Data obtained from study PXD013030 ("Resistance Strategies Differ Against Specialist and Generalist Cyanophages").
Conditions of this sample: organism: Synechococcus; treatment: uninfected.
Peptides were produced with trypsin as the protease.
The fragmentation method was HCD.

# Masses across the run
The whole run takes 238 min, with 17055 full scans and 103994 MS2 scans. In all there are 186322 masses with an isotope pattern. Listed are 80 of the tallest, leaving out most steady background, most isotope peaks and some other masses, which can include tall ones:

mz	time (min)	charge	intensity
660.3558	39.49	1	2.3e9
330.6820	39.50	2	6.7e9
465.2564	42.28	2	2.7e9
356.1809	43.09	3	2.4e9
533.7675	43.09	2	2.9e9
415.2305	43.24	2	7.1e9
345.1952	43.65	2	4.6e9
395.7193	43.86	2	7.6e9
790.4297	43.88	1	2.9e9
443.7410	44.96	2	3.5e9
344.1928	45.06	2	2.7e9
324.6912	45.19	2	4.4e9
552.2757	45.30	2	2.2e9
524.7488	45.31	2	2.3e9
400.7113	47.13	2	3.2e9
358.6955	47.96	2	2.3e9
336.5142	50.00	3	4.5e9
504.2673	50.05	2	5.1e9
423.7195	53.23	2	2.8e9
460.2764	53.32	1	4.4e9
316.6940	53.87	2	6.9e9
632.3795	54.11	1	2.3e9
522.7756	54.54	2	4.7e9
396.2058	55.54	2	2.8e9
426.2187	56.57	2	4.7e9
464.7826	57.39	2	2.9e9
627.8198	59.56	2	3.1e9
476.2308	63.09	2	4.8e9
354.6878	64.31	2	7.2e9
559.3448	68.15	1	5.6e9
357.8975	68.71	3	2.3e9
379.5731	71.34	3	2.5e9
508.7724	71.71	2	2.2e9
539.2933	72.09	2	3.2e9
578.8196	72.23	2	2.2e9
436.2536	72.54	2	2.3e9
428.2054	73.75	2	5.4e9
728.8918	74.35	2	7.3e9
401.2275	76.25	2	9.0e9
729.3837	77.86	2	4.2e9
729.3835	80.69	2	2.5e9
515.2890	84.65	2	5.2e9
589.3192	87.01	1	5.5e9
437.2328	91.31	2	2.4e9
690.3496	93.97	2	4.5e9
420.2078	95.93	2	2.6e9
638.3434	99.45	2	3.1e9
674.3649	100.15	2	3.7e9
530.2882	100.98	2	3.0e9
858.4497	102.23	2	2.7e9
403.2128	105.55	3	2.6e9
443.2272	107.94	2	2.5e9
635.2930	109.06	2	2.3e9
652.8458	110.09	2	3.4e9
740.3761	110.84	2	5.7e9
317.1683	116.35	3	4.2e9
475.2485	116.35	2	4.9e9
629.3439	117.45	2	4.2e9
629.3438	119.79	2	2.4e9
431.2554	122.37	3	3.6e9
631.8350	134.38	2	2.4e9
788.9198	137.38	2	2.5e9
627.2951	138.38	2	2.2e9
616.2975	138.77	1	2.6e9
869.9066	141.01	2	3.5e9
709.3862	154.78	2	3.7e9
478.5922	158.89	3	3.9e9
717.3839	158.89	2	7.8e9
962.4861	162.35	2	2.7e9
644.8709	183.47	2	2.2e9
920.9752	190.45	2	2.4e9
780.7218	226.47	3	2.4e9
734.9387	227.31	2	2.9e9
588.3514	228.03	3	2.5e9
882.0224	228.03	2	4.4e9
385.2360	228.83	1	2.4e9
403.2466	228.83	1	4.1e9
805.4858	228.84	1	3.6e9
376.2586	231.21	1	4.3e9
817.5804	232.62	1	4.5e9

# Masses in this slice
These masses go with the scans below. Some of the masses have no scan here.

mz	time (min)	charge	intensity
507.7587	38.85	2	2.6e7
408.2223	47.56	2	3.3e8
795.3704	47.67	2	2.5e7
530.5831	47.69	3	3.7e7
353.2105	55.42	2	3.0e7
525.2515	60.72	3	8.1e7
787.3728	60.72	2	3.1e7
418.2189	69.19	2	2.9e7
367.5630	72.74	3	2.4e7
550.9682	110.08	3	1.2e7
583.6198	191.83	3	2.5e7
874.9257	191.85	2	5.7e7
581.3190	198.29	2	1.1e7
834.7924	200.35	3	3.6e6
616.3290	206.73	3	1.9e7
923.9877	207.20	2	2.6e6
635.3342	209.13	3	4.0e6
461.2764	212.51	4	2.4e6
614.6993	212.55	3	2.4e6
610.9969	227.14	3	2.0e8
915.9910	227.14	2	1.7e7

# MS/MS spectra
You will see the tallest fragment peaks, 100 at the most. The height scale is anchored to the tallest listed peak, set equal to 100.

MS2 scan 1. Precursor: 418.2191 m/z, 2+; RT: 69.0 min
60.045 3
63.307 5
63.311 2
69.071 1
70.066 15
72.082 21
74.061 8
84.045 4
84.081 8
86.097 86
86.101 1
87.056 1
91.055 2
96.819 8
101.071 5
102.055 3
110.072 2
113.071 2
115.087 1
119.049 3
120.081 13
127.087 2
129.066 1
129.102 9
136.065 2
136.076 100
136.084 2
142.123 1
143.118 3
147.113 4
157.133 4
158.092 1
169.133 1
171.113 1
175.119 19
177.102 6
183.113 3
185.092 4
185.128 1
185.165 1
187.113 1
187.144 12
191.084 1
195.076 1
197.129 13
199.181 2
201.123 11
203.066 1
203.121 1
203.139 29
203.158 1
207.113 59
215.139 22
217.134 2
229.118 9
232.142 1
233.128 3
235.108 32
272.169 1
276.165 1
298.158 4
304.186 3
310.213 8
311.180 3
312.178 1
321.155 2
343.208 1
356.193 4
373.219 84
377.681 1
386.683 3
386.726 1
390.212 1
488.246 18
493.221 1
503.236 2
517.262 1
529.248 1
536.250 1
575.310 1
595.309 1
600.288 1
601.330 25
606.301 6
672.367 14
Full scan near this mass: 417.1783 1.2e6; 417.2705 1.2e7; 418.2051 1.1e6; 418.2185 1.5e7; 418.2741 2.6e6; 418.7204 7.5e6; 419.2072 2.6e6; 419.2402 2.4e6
Peak labels:
imm(P): 70.07
imm(T): 74.06
imm(L/I): 86.10
imm(Y): 136.08
internal AI-CO: 157.13
y1-NH3+: 158.09
y1+: 175.12
internal AI: 185.13
internal ID-CO: 201.12
a2+: 207.11
internal ID: 229.12
b2+: 235.11
y2+: 276.17
y3-NH3+: 356.19
y3+: 373.22
y4+: 488.25
y5+: 601.33
y6+: 672.37
Proposed peptide: YAIDPTR
Reliability: 0.99
Other possibilities: -

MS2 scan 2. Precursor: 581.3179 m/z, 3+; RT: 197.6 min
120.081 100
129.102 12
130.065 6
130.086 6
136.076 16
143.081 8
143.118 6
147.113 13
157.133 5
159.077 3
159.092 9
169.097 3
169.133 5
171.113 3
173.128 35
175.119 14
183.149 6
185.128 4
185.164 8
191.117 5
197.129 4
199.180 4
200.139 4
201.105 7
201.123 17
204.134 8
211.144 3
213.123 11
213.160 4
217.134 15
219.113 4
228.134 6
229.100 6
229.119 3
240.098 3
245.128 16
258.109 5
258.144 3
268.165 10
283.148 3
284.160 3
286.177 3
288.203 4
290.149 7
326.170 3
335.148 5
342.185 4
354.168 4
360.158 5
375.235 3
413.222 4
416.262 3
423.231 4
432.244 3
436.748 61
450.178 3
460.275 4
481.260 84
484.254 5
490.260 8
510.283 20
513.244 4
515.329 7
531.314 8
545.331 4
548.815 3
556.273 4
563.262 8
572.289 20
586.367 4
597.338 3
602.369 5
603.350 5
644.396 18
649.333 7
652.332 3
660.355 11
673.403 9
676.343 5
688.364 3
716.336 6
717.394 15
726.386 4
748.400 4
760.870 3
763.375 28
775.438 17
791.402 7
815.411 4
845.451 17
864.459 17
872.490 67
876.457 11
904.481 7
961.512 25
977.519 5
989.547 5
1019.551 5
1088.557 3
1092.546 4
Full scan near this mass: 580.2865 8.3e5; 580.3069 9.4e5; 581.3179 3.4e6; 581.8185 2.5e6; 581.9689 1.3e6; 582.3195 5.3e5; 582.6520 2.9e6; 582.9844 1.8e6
Peak labels: nothing assigned
Proposed peptide: no confident match
A peptide near this m/z would explain some peaks: ATLLSLLDC(+57.02)R (2+), giving y1+ 175.12, b3+ 286.18, y2+ 335.15, y3+ 450.18, y4+ 563.26, y5+ 676.34, y6+ 763.38, y7+ 876.46, y8+ 989.55

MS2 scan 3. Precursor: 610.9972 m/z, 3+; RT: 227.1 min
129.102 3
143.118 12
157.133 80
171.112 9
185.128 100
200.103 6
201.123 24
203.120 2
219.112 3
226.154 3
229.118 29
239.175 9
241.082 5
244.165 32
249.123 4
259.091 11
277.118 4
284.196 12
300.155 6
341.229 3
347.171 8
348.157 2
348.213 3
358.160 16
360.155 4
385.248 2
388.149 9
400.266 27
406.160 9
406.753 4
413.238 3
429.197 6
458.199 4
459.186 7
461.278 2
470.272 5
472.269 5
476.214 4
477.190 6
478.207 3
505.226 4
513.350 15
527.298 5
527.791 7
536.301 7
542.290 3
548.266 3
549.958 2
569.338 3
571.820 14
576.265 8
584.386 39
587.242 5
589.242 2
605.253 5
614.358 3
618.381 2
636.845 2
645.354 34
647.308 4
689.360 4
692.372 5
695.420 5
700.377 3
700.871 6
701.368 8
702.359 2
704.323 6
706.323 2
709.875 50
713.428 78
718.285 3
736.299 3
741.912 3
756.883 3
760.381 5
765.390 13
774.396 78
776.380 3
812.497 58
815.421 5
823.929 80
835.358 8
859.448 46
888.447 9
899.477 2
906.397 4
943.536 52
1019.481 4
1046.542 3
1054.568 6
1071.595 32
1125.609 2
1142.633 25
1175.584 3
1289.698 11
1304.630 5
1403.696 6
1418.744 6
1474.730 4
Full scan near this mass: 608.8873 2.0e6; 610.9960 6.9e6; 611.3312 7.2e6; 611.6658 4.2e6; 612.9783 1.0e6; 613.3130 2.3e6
Peak labels:
y1-H2O+: 129.10
internal AV-CO: 143.12
a2+: 157.13
internal AV: 171.11
b2+: 185.13
internal AQ: 200.10
internal VE-CO: 201.12
internal FA: 219.11
y2-H2O+: 226.15
internal VE: 229.12
internal EE-H2O: 241.08
y2+: 244.17
internal EF-CO: 249.12
internal EE: 259.09
internal EF: 277.12
b3+: 284.20
internal AVE: 300.16
internal ALR: 341.23
internal FAQ: 347.17
internal EFA: 348.16
y6-H2O++: 348.21
internal VEE: 358.16
internal MVE: 360.16
internal EEF-H2O: 388.15
y3+: 400.27
internal EEF: 406.16
y7++: 406.75
b4+: 413.24
internal AVEE: 429.20
internal EALR: 470.27
y8++: 472.27
internal EFAQ: 476.21
internal FAQM: 478.21
internal VEEF: 505.23
y4+: 513.35
y9-H2O++: 527.30
y9-NH3++: 527.79
y9++: 536.30
y10++: 571.82
y5+: 584.39
y11-NH3++: 636.85
y11++: 645.35
y6-H2O+: 695.42
y12-H2O++: 700.87
y12-NH3++: 701.37
y12++: 709.88
y6+: 713.43
b7+: 760.38
y13-H2O++: 765.39
y13++: 774.40
y7+: 812.50
y14-NH3++: 815.42
y14++: 823.93
y15++: 859.45
b8+: 888.45
y8+: 943.54
b9+: 1019.48
y9-NH3+: 1054.57
y9+: 1071.60
y10-NH3+: 1125.61
y10+: 1142.63
y11+: 1289.70
y12+: 1418.74
Proposed peptide: LAVEEFAQMVEALRPK
Reliability: 0.99
Other possibilities: -

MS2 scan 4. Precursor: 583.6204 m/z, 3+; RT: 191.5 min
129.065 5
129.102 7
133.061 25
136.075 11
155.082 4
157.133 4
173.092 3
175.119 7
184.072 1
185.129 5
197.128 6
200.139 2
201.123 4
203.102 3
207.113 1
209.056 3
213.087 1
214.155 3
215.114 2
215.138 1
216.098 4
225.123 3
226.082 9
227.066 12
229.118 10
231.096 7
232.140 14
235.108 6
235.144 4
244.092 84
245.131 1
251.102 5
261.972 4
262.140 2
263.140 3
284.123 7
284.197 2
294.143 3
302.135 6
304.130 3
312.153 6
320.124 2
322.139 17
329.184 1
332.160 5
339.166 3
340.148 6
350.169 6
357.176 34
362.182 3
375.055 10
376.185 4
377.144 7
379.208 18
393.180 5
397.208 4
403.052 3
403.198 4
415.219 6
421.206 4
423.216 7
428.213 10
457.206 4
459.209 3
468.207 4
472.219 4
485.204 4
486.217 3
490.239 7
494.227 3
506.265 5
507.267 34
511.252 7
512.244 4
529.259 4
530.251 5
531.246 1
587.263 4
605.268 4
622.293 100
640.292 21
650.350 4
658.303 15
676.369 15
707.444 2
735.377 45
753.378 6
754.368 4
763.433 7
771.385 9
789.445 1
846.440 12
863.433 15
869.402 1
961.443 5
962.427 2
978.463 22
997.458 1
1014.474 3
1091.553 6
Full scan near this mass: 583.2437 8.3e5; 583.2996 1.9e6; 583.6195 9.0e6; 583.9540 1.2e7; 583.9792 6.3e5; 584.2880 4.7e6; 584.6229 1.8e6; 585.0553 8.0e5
Peak labels:
internal AT-H2O: 155.08
internal IA-CO: 157.13
internal AT: 173.09
y1+: 175.12
internal IA: 185.13
internal ID-CO: 201.12
internal TE-CO: 203.10
internal TE-H2O: 213.09
y2-NH3+: 215.11
a2+: 216.10
b2-H2O+: 226.08
b2-NH3+: 227.07
internal ID: 229.12
internal TE: 231.10
y2+: 232.14
b2+: 244.09
internal ATE-H2O: 284.12
internal ATE: 302.14
a3+: 329.18
b3-H2O+: 339.17
b3-NH3+: 340.15
b3+: 357.18
y3-NH3+: 362.18
y3+: 379.21
internal IATE: 415.22
y7-H2O++: 423.22
b4+: 428.21
internal TEID: 459.21
internal EIDQ: 486.22
y4-NH3+: 490.24
y4+: 507.27
b5-H2O+: 511.25
b5+: 529.26
y5-NH3+: 605.27
y5+: 622.29
b6-H2O+: 640.29
b6+: 658.30
y6+: 735.38
y13++: 753.38
b7-NH3+: 754.37
b7+: 771.39
y7+: 863.43
y8-NH3+: 961.44
y8+: 978.46
b9+: 1014.47
y9+: 1091.55
Proposed peptide: DQIATEIDQIDQFGR
Reliability: 0.99
Other possibilities: -

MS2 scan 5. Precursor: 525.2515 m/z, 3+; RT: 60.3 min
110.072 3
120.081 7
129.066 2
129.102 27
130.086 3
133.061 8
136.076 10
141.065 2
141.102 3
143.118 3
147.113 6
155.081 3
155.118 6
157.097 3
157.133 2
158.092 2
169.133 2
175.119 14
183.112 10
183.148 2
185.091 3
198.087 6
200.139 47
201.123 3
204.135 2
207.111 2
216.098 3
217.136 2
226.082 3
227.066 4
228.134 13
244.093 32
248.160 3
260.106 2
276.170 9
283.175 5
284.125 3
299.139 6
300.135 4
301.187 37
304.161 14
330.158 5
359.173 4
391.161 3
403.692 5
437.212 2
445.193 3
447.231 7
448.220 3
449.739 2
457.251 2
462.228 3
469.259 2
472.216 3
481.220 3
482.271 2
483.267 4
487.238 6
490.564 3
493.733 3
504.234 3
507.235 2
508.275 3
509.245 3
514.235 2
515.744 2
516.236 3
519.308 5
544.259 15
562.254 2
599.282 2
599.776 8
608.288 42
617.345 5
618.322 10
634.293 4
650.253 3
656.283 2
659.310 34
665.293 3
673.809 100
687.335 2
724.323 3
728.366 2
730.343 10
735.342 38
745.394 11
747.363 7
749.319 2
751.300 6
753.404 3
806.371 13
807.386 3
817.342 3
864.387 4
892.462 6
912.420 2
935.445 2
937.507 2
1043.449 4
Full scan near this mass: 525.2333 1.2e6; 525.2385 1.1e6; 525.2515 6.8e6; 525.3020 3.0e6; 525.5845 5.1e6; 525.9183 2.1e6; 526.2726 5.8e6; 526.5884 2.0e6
Peak labels:
y1-NH3+: 158.09
y1+: 175.12
a2+: 200.14
b2+: 228.13
y2+: 304.16
b3+: 359.17
b8-H2O++: 462.23
y12+++: 487.24
y9++: 544.26
y10-H2O++: 599.28
y10-NH3++: 599.78
y10++: 608.29
y11-NH3++: 665.29
y11++: 673.81
Proposed peptide: NLMQNSRPEAEER
Reliability: 0.99
Other possibilities: -

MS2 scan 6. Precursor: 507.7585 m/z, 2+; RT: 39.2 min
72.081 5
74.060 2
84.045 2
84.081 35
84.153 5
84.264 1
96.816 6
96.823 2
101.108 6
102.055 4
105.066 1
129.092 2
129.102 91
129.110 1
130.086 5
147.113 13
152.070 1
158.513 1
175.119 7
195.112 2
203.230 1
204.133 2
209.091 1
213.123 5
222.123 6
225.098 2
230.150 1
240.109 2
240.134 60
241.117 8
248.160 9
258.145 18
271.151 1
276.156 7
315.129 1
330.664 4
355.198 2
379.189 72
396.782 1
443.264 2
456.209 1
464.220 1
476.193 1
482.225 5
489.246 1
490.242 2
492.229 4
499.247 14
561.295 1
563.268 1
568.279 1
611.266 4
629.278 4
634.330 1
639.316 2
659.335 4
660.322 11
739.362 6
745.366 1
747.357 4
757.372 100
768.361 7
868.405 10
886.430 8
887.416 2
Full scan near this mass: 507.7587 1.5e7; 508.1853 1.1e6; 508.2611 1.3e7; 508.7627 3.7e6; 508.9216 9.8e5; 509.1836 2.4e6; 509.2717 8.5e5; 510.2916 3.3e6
Peak labels:
imm(E-H2O): 84.05
imm(K-NH3): 84.08
a1+: 101.11
imm(E): 102.06
y1-H2O+: 129.10
y1-NH3+: 130.09
y1+: 147.11
internal PP: 195.11
a2+: 230.15
b2-H2O+: 240.13
b2-NH3+: 241.12
b2+: 258.15
y2+: 276.16
y6++: 330.66
b3+: 355.20
y7++: 379.19
internal PPASE: 482.23
y4+: 492.23
prec-NH3++: 499.25
y5+: 563.27
internal PPASEE: 611.27
y6+: 660.32
b7+: 739.36
y7+: 757.37
b8+: 868.41
Proposed peptide: KEPPASEEK
Reliability: 0.99
Other possibilities: -

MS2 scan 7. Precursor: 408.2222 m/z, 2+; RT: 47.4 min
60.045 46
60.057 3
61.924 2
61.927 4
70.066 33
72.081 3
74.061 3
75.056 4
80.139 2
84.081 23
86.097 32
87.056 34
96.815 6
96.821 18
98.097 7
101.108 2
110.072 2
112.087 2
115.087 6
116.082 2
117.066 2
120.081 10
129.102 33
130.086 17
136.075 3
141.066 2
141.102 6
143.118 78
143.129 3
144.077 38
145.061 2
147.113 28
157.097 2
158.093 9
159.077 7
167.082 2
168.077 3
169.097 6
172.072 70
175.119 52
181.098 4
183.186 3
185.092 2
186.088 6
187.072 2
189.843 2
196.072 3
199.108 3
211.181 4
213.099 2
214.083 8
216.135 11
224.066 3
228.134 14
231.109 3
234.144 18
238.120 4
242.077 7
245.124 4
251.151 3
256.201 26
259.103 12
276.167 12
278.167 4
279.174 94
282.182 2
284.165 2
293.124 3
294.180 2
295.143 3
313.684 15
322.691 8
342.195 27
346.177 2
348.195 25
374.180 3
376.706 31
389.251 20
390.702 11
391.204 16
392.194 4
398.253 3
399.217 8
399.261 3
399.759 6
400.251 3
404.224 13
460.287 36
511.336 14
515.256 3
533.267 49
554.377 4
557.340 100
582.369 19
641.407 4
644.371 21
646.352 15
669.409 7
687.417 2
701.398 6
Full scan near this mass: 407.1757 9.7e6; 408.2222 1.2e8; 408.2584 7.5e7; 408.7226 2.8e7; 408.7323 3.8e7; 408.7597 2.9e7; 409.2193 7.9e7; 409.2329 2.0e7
Peak labels: nothing assigned
Proposed peptide: not identified

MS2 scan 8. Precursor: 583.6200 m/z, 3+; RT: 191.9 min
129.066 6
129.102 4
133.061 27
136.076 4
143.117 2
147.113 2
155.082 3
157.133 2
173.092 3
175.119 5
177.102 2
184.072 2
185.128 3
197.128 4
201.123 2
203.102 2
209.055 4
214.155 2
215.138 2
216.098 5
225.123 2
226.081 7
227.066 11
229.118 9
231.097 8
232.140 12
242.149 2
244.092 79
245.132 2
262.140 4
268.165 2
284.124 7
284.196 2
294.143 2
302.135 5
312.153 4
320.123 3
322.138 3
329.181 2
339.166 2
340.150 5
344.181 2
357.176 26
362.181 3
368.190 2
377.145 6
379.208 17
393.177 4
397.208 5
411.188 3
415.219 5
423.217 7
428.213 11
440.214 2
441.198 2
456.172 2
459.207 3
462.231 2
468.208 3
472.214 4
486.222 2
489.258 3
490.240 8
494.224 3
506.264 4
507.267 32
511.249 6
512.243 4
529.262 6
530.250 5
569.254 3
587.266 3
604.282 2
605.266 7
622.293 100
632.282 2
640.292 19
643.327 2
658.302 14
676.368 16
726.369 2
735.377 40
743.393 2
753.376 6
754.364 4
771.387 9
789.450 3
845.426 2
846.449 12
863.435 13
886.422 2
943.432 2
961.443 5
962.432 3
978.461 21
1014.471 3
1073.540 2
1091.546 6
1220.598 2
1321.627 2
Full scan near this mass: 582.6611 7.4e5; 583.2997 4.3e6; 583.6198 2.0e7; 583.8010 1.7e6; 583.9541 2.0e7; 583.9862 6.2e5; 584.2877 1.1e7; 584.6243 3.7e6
The same precursor as scan 4 and at about the same time. The peaks in common include that scan's y3+, y4+, y5+, y6+, y7+, y8+, y9+ and y13++.
Peak labels:
internal AT-H2O: 155.08
internal IA-CO: 157.13
internal AT: 173.09
y1+: 175.12
internal IA: 185.13
internal ID-CO: 201.12
internal TE-CO: 203.10
internal QI-CO: 214.16
a2+: 216.10
b2-H2O+: 226.08
b2-NH3+: 227.07
internal ID: 229.12
internal TE: 231.10
y2+: 232.14
internal QI: 242.15
b2+: 244.09
internal ATE-H2O: 284.12
internal ATE: 302.14
a3+: 329.18
b3-H2O+: 339.17
b3-NH3+: 340.15
internal TEI: 344.18
b3+: 357.18
y3-NH3+: 362.18
y6++: 368.19
y3+: 379.21
b4-NH3+: 411.19
internal IATE: 415.22
y7-H2O++: 423.22
b4+: 428.21
internal TEID: 459.21
internal EIDQ: 486.22
y4-H2O+: 489.26
y4-NH3+: 490.24
y4+: 507.27
b5-H2O+: 511.25
b5+: 529.26
y5-H2O+: 604.28
y5-NH3+: 605.27
y5+: 622.29
b6-H2O+: 640.29
b6+: 658.30
y6+: 735.38
a7+: 743.39
y13++: 753.38
b7-NH3+: 754.36
b7+: 771.39
y7-H2O+: 845.43
y7+: 863.44
b8+: 886.42
y8-NH3+: 961.44
y8+: 978.46
b9+: 1014.47
y9-H2O+: 1073.54
y9+: 1091.55
y10+: 1220.60
y11+: 1321.63
Proposed peptide: DQIATEIDQIDQFGR
Reliability: 0.99
Other possibilities: -

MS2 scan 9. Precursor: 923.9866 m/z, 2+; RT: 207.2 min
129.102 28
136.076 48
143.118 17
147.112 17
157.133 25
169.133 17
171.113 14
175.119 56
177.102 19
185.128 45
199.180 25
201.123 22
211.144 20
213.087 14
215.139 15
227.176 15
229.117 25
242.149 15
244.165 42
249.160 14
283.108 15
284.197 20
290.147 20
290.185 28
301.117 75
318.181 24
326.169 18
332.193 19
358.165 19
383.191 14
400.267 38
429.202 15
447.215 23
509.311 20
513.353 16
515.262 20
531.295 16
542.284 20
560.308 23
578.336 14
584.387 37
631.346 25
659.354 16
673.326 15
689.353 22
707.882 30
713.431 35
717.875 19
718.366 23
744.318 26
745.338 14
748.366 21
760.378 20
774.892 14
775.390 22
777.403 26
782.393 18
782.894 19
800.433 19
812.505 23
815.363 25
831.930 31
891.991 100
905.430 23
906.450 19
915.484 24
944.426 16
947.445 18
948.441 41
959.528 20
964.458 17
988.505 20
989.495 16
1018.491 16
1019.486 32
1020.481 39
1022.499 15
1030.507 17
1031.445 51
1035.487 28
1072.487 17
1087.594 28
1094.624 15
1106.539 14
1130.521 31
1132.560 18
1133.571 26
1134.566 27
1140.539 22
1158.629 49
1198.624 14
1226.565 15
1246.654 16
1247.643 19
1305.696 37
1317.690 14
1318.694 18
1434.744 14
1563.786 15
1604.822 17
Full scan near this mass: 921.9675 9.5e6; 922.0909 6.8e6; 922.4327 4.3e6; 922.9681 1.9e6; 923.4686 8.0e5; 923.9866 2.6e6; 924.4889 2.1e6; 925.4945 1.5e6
Against scan 3, the neutral mass is about 15.99 Da heavier. Shared peaks include scan 3's b3+, b7+, y2+, y3+, y4+, y5+, y6+ and y7+. Shifted by that mass: scan 3's b9+ to 1035.49, y8+ to 959.53, y9+ to 1087.59, y10+ to 1158.63, y11+ to 1305.70.
Peak labels:
y1-H2O+: 129.10
y1+: 147.11
a2+: 157.13
b2+: 185.13
y2+: 244.17
b3+: 284.20
y3+: 400.27
y4+: 513.35
b5+: 542.28
y5+: 584.39
b6+: 689.35
y6+: 713.43
y12++: 717.88
b7+: 760.38
y13++: 782.39
y13++ M+1: 782.89
y7+: 812.51
y14++: 831.93
prec-CH4SO++: 891.99
prec-NH3++: 915.48
y8+: 959.53
b9+: 1035.49
y9+: 1087.59
b10+: 1134.57
y10+: 1158.63
y11+: 1305.70
y12+: 1434.74
y13+: 1563.79
Proposed peptide: LAVEEFAQM(+15.99)VEALRPK
Reliability: 0.99
Other possibilities: -

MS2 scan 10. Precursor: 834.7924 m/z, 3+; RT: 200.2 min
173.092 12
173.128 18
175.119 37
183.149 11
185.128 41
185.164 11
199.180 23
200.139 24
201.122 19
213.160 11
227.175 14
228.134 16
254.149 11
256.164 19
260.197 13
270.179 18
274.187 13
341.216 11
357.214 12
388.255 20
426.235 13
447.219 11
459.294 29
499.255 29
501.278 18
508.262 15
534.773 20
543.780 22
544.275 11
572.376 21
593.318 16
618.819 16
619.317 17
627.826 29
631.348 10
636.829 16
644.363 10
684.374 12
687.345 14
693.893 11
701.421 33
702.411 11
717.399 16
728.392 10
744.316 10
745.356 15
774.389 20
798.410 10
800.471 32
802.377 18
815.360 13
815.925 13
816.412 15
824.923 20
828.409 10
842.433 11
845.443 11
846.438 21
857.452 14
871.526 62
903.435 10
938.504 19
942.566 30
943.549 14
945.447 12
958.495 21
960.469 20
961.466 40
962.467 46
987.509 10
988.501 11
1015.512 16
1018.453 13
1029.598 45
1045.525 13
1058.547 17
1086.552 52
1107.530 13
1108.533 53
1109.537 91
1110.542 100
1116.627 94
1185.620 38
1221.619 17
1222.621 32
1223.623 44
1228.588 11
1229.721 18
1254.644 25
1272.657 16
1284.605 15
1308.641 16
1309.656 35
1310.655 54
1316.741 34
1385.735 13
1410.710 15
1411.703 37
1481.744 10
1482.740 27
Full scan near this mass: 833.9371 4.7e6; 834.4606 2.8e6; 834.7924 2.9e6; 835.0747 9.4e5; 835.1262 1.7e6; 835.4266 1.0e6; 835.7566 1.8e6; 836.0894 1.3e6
Peak labels:
internal GAV: 228.13
y2+: 260.20
y3+: 388.26
y4+: 459.29
b10-H2O++: 499.26
b10++: 508.26
b11-H2O++: 534.77
b11++: 543.78
y5+: 572.38
b12++: 593.32
b13-H2O++: 627.83
b13++: 636.83
b14-H2O++: 684.37
b6+: 687.35
y6+: 701.42
b17++: 815.93
b18-H2O++: 842.43
b8+: 857.45
y8+: 871.53
y9+: 942.57
b9+: 958.50
b10+: 1015.51
y10+: 1029.60
b11+: 1086.55
y11+: 1116.63
b12+: 1185.62
y12+: 1229.72
b13-H2O+: 1254.64
b13+: 1272.66
y13+: 1316.74
b14+: 1385.74
Proposed peptide: VRSETNLGTGAVSISSAAVELAQLK as its M+1 isotope
Reliability: 0.99
Other possibilities: -

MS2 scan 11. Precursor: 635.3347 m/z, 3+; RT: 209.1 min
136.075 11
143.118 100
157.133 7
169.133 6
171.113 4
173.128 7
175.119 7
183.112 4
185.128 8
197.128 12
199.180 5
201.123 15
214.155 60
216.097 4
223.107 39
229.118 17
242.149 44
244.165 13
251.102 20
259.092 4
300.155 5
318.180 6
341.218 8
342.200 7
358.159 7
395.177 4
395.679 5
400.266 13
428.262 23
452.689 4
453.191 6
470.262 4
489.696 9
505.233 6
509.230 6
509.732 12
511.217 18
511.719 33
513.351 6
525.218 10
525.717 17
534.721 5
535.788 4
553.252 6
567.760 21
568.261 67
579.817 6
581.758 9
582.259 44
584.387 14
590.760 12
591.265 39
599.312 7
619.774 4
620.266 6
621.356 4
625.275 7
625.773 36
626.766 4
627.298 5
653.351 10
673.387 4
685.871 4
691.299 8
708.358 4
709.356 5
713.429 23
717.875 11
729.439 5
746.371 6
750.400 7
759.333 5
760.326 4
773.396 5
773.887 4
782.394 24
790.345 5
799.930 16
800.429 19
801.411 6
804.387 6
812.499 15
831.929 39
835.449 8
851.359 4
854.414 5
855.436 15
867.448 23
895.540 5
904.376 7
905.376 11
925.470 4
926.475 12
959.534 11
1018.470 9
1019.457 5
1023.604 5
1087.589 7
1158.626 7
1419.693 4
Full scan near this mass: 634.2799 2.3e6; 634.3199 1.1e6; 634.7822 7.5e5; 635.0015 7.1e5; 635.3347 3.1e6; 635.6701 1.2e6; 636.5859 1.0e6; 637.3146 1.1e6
Compared with scan 9, this peptide measures about 57.02 Da heavier. Recurring here: scan 9's y6+, y7+, y8+, y9+, y10+, y12++, y13++ and y14++. Moved by the same mass: scan 9's b2+ to 242.15, b3+ to 341.22, b6+ to 746.37.
Peak labels:
a1+: 143.12
b1+: 171.11
a2+: 214.16
b2+: 242.15
y2+: 244.17
internal AVE: 300.16
b3+: 341.22
internal VEE: 358.16
y3+: 400.27
b4+: 470.26
y4+: 513.35
y9-NH3++: 535.79
y10++: 579.82
y5+: 584.39
y11-CH4SO++: 621.36
y11++: 653.35
y12-CH4SO++: 685.87
y12-NH3++: 709.36
y6+: 713.43
y12++: 717.88
b6+: 746.37
y13-CH4SO++: 750.40
y13-H2O++: 773.40
y13-NH3++: 773.89
y13++: 782.39
y14-CH4SO++: 799.93
y14-CH4SO++ M+1: 800.43
y7+: 812.50
y14++: 831.93
y15-CH4SO++: 835.45
y15++: 867.45
y8-CH4SO+: 895.54
y8+: 959.53
y9+: 1087.59
y10+: 1158.63
Proposed peptide: (+57.02)-LAVEEFAQM(+15.99)VEALRPK
Reliability: 0.85
Other possibilities: -

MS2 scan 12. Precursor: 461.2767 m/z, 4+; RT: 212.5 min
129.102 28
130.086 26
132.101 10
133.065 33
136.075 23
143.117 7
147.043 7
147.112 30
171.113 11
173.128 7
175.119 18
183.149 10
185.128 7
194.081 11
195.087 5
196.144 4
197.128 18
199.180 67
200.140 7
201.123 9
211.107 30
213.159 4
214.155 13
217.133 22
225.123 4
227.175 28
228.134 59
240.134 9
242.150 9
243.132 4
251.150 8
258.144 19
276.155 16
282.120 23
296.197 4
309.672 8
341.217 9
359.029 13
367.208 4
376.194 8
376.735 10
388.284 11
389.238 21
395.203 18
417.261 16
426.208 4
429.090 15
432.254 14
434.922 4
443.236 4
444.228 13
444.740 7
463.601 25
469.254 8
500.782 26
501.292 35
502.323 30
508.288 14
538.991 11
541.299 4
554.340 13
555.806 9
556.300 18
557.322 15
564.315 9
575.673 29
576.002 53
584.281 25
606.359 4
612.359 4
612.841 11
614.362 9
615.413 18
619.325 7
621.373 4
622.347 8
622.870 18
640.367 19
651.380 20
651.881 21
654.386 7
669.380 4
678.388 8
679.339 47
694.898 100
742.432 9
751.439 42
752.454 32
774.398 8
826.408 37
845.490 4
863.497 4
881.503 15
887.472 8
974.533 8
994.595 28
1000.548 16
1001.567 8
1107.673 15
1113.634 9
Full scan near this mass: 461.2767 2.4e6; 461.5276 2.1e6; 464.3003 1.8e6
Peak labels:
y1-H2O+: 129.10
y1-NH3+: 130.09
y1+: 147.11
internal LS-CO: 173.13
internal GH: 195.09
internal LL-CO: 199.18
a2+: 200.14
internal LS: 201.12
b2-NH3+: 211.11
internal QL-CO: 214.16
internal LE-H2O: 225.12
internal LL: 227.18
b2+: 228.13
internal QL: 242.15
internal LE: 243.13
internal HL: 251.15
y2-H2O+: 258.14
y2+: 276.16
internal SGH: 282.12
b3+: 341.22
y6++: 376.74
y3+: 389.24
internal LSGH: 395.20
y7-H2O++: 432.25
y12+++: 463.60
y13+++: 501.29
y4+: 502.32
y14+++: 538.99
y9++: 554.34
y10-NH3++: 614.36
y10++: 622.87
y11++: 651.38
y11++ M+1: 651.88
y12++: 694.90
y13-H2O++: 742.43
y13++: 751.44
y7-H2O+: 863.50
y7+: 881.50
y8+: 994.60
y9+: 1107.67
Proposed peptide: VQLLSGHLLEHLLLEK
Reliability: 0.99
Other possibilities: -

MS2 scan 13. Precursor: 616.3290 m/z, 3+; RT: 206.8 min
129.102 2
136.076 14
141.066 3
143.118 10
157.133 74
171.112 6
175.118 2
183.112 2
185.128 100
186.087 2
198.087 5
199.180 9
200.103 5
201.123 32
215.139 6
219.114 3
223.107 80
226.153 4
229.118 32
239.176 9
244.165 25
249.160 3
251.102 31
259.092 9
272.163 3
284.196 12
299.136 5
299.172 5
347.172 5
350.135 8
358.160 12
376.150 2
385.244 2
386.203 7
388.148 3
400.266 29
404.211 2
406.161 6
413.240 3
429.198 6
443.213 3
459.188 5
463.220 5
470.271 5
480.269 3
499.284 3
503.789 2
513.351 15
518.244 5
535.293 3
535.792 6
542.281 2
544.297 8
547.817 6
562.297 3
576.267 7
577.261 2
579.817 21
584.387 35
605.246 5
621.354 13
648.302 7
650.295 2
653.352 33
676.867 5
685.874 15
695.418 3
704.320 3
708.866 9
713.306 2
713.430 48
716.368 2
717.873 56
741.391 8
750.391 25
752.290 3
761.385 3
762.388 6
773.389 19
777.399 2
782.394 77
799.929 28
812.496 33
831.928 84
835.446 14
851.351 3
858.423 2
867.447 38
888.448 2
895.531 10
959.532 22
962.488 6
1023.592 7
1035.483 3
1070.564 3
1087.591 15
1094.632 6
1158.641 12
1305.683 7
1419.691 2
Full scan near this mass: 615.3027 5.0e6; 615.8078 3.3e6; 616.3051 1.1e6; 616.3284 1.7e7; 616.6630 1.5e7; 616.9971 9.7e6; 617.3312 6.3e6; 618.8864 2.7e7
The same neutral mass as scan 9, in a different charge state and at about the same time. The peaks in common include scan 9's y5+, y6+, y7+, y8+, y9+, y12++, y13++ and y14++.
Peak labels:
y1-H2O+: 129.10
internal AV-CO: 143.12
a2+: 157.13
internal AV: 171.11
b2+: 185.13
internal AQ: 200.10
internal VE-CO: 201.12
internal FA: 219.11
y2-H2O+: 226.15
internal VE: 229.12
y2+: 244.17
internal EE: 259.09
b3+: 284.20
internal FAQ: 347.17
internal VEE: 358.16
internal M(+15.99)VE: 376.15
a4+: 385.24
internal EEF-H2O: 388.15
y3+: 400.27
internal EEF: 406.16
b4+: 413.24
internal AVEE: 429.20
internal EALR: 470.27
y8++: 480.27
y4+: 513.35
y9-H2O++: 535.29
b5+: 542.28
y9++: 544.30
y10-CH4SO++: 547.82
y10++: 579.82
y5+: 584.39
y11-CH4SO++: 621.35
y11++: 653.35
y12-CH4SO++: 685.87
y6-H2O+: 695.42
y12-H2O++: 708.87
y6+: 713.43
y12++: 717.87
y13-CH4SO++: 750.39
y13-H2O++: 773.39
y13++: 782.39
y14-CH4SO++: 799.93
y7+: 812.50
y14++: 831.93
y15-CH4SO++: 835.45
y15++: 867.45
b8+: 888.45
y8-CH4SO+: 895.53
y8+: 959.53
y9-CH4SO+: 1023.59
b9+: 1035.48
y9-NH3+: 1070.56
y9+: 1087.59
y10-CH4SO+: 1094.63
Proposed peptide: LAVEEFAQM(+15.99)VEALRPK
Reliability: 0.99
Other possibilities: -

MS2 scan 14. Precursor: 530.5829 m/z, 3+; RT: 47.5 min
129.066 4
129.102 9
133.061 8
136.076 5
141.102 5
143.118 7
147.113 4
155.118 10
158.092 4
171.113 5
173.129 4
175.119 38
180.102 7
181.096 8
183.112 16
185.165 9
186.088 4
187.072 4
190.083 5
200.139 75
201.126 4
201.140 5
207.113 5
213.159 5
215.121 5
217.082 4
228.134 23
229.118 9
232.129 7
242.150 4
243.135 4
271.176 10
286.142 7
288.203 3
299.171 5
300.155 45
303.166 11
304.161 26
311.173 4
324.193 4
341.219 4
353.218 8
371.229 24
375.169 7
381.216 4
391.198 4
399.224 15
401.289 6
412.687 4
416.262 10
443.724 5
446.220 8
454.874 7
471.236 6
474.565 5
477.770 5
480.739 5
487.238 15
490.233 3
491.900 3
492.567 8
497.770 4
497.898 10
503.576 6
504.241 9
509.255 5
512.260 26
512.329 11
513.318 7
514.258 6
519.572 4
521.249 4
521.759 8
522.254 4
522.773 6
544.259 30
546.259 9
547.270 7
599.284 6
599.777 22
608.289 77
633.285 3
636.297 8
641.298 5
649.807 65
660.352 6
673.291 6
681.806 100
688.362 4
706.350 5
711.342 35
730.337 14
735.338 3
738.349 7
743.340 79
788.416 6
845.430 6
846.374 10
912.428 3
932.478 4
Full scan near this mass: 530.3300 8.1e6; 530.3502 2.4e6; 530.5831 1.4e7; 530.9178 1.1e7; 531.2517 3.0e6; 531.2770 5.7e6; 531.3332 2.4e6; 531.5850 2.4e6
Compared with scan 5, the neutral mass is about 15.99 Da heavier. The peaks in common include scan 5's b2+, y1+, y2+, y9++ and y10++. Moved by the same mass, divided by the ion's charge: scan 5's b3+ to 375.17, y11++ to 681.81, y12+++ to 492.57.
Peak labels:
y1-NH3+: 158.09
y1+: 175.12
a2+: 200.14
b2+: 228.13
y2+: 304.16
b3-CH4SO+: 311.17
b3+: 375.17
y7++: 443.72
y11+++: 454.87
y8++: 487.24
y12+++: 492.57
y4+: 504.24
y9++: 544.26
y10-H2O++: 599.28
y10-NH3++: 599.78
y10++: 608.29
y5+: 633.29
y11-CH4SO++: 649.81
y11-NH3++: 673.29
y11++: 681.81
y12-CH4SO++: 706.35
y6+: 730.34
y12++: 738.35
Proposed peptide: NLM(+15.99)QNSRPEAEER
Reliability: 0.99
Other possibilities: -

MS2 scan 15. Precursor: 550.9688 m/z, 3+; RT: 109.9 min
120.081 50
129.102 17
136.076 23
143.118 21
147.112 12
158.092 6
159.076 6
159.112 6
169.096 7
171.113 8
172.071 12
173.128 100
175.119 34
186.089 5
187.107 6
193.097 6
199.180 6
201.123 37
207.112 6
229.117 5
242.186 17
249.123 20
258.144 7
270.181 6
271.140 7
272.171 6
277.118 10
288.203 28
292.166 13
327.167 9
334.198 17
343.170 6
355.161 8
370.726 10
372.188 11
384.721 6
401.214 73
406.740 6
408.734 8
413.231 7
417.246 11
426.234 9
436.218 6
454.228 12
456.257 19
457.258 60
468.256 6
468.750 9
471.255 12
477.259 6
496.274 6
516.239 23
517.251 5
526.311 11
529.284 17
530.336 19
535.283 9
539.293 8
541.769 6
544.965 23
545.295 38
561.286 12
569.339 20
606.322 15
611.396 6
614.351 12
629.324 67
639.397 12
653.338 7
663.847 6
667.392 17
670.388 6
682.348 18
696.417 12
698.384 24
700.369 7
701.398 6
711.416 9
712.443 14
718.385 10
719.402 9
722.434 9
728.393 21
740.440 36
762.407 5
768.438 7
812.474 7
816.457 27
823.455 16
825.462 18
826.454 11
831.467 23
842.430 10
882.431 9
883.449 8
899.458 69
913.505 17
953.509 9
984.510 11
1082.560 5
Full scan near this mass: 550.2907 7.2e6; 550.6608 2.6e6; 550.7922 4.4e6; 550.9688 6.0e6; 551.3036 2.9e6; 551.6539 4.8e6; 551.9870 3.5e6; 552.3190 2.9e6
Peak labels:
y1-NH3+: 158.09
y1+: 175.12
y2+: 288.20
y5++: 334.20
b3+: 343.17
y6++: 384.72
y7++: 413.23
y3+: 417.25
b4+: 456.26
y8-H2O++: 468.26
y8-NH3++: 468.75
y8++: 477.26
y4+: 530.34
prec-H2O+++: 544.97
prec-NH3+++: 545.30
b10++: 561.29
b5+: 569.34
y5+: 667.39
a6+: 670.39
b12++: 682.35
b6+: 698.38
y12++: 719.40
y6+: 768.44
y7+: 825.46
b7+: 826.45
b8+: 883.45
y8+: 953.51
b9+: 984.51
y9+: 1082.56
Proposed peptide: RGELIEQGTHLELR
Reliability: 0.99
Other possibilities: -
Likely interfering peptide: SLGNVLDPER (2+), giving b2+ 201.12, b3+ 258.14, b4+ 372.19, y3+ 401.21, b5+ 471.26, y4+ 516.24, y5+ 629.32, y6+ 728.39, y8+ 899.46

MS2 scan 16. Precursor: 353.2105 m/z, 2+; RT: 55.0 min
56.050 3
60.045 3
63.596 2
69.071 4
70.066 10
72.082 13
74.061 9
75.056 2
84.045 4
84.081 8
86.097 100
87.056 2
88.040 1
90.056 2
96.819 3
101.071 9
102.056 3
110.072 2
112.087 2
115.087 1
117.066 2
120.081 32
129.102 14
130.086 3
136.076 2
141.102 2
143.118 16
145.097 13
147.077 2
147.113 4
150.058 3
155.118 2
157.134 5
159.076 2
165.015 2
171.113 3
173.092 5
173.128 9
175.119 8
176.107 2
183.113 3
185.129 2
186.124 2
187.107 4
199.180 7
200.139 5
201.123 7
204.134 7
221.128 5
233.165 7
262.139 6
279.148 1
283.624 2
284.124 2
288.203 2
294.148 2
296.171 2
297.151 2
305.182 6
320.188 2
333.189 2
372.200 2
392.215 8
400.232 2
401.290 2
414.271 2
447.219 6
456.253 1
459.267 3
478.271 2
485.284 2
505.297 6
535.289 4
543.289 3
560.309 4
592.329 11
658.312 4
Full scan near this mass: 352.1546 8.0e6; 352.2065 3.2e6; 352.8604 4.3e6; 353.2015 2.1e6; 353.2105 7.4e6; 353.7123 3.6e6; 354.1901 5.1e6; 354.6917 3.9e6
Peak labels: nothing assigned
Proposed peptide: unassigned

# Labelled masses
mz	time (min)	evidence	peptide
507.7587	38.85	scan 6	KEPPASEEK
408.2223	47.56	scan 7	not assigned
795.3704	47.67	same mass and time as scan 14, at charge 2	NLM(+15.99)QNSRPEAEER
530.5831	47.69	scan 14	NLM(+15.99)QNSRPEAEER
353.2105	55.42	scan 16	not assigned
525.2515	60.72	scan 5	NLMQNSRPEAEER
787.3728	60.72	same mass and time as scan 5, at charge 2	NLMQNSRPEAEER
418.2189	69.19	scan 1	YAIDPTR
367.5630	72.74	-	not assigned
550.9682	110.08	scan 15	RGELIEQGTHLELR
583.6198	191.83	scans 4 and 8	DQIATEIDQIDQFGR
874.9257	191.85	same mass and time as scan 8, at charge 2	DQIATEIDQIDQFGR
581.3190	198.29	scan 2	not assigned
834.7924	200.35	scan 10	VRSETNLGTGAVSISSAAVELAQLK as its M+1 isotope
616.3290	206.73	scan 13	LAVEEFAQM(+15.99)VEALRPK
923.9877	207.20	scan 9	LAVEEFAQM(+15.99)VEALRPK
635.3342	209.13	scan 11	(+57.02)-LAVEEFAQM(+15.99)VEALRPK
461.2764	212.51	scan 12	VQLLSGHLLEHLLLEK
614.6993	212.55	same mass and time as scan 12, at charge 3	VQLLSGHLLEHLLLEK
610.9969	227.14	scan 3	LAVEEFAQMVEALRPK
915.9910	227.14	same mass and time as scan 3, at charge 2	LAVEEFAQMVEALRPK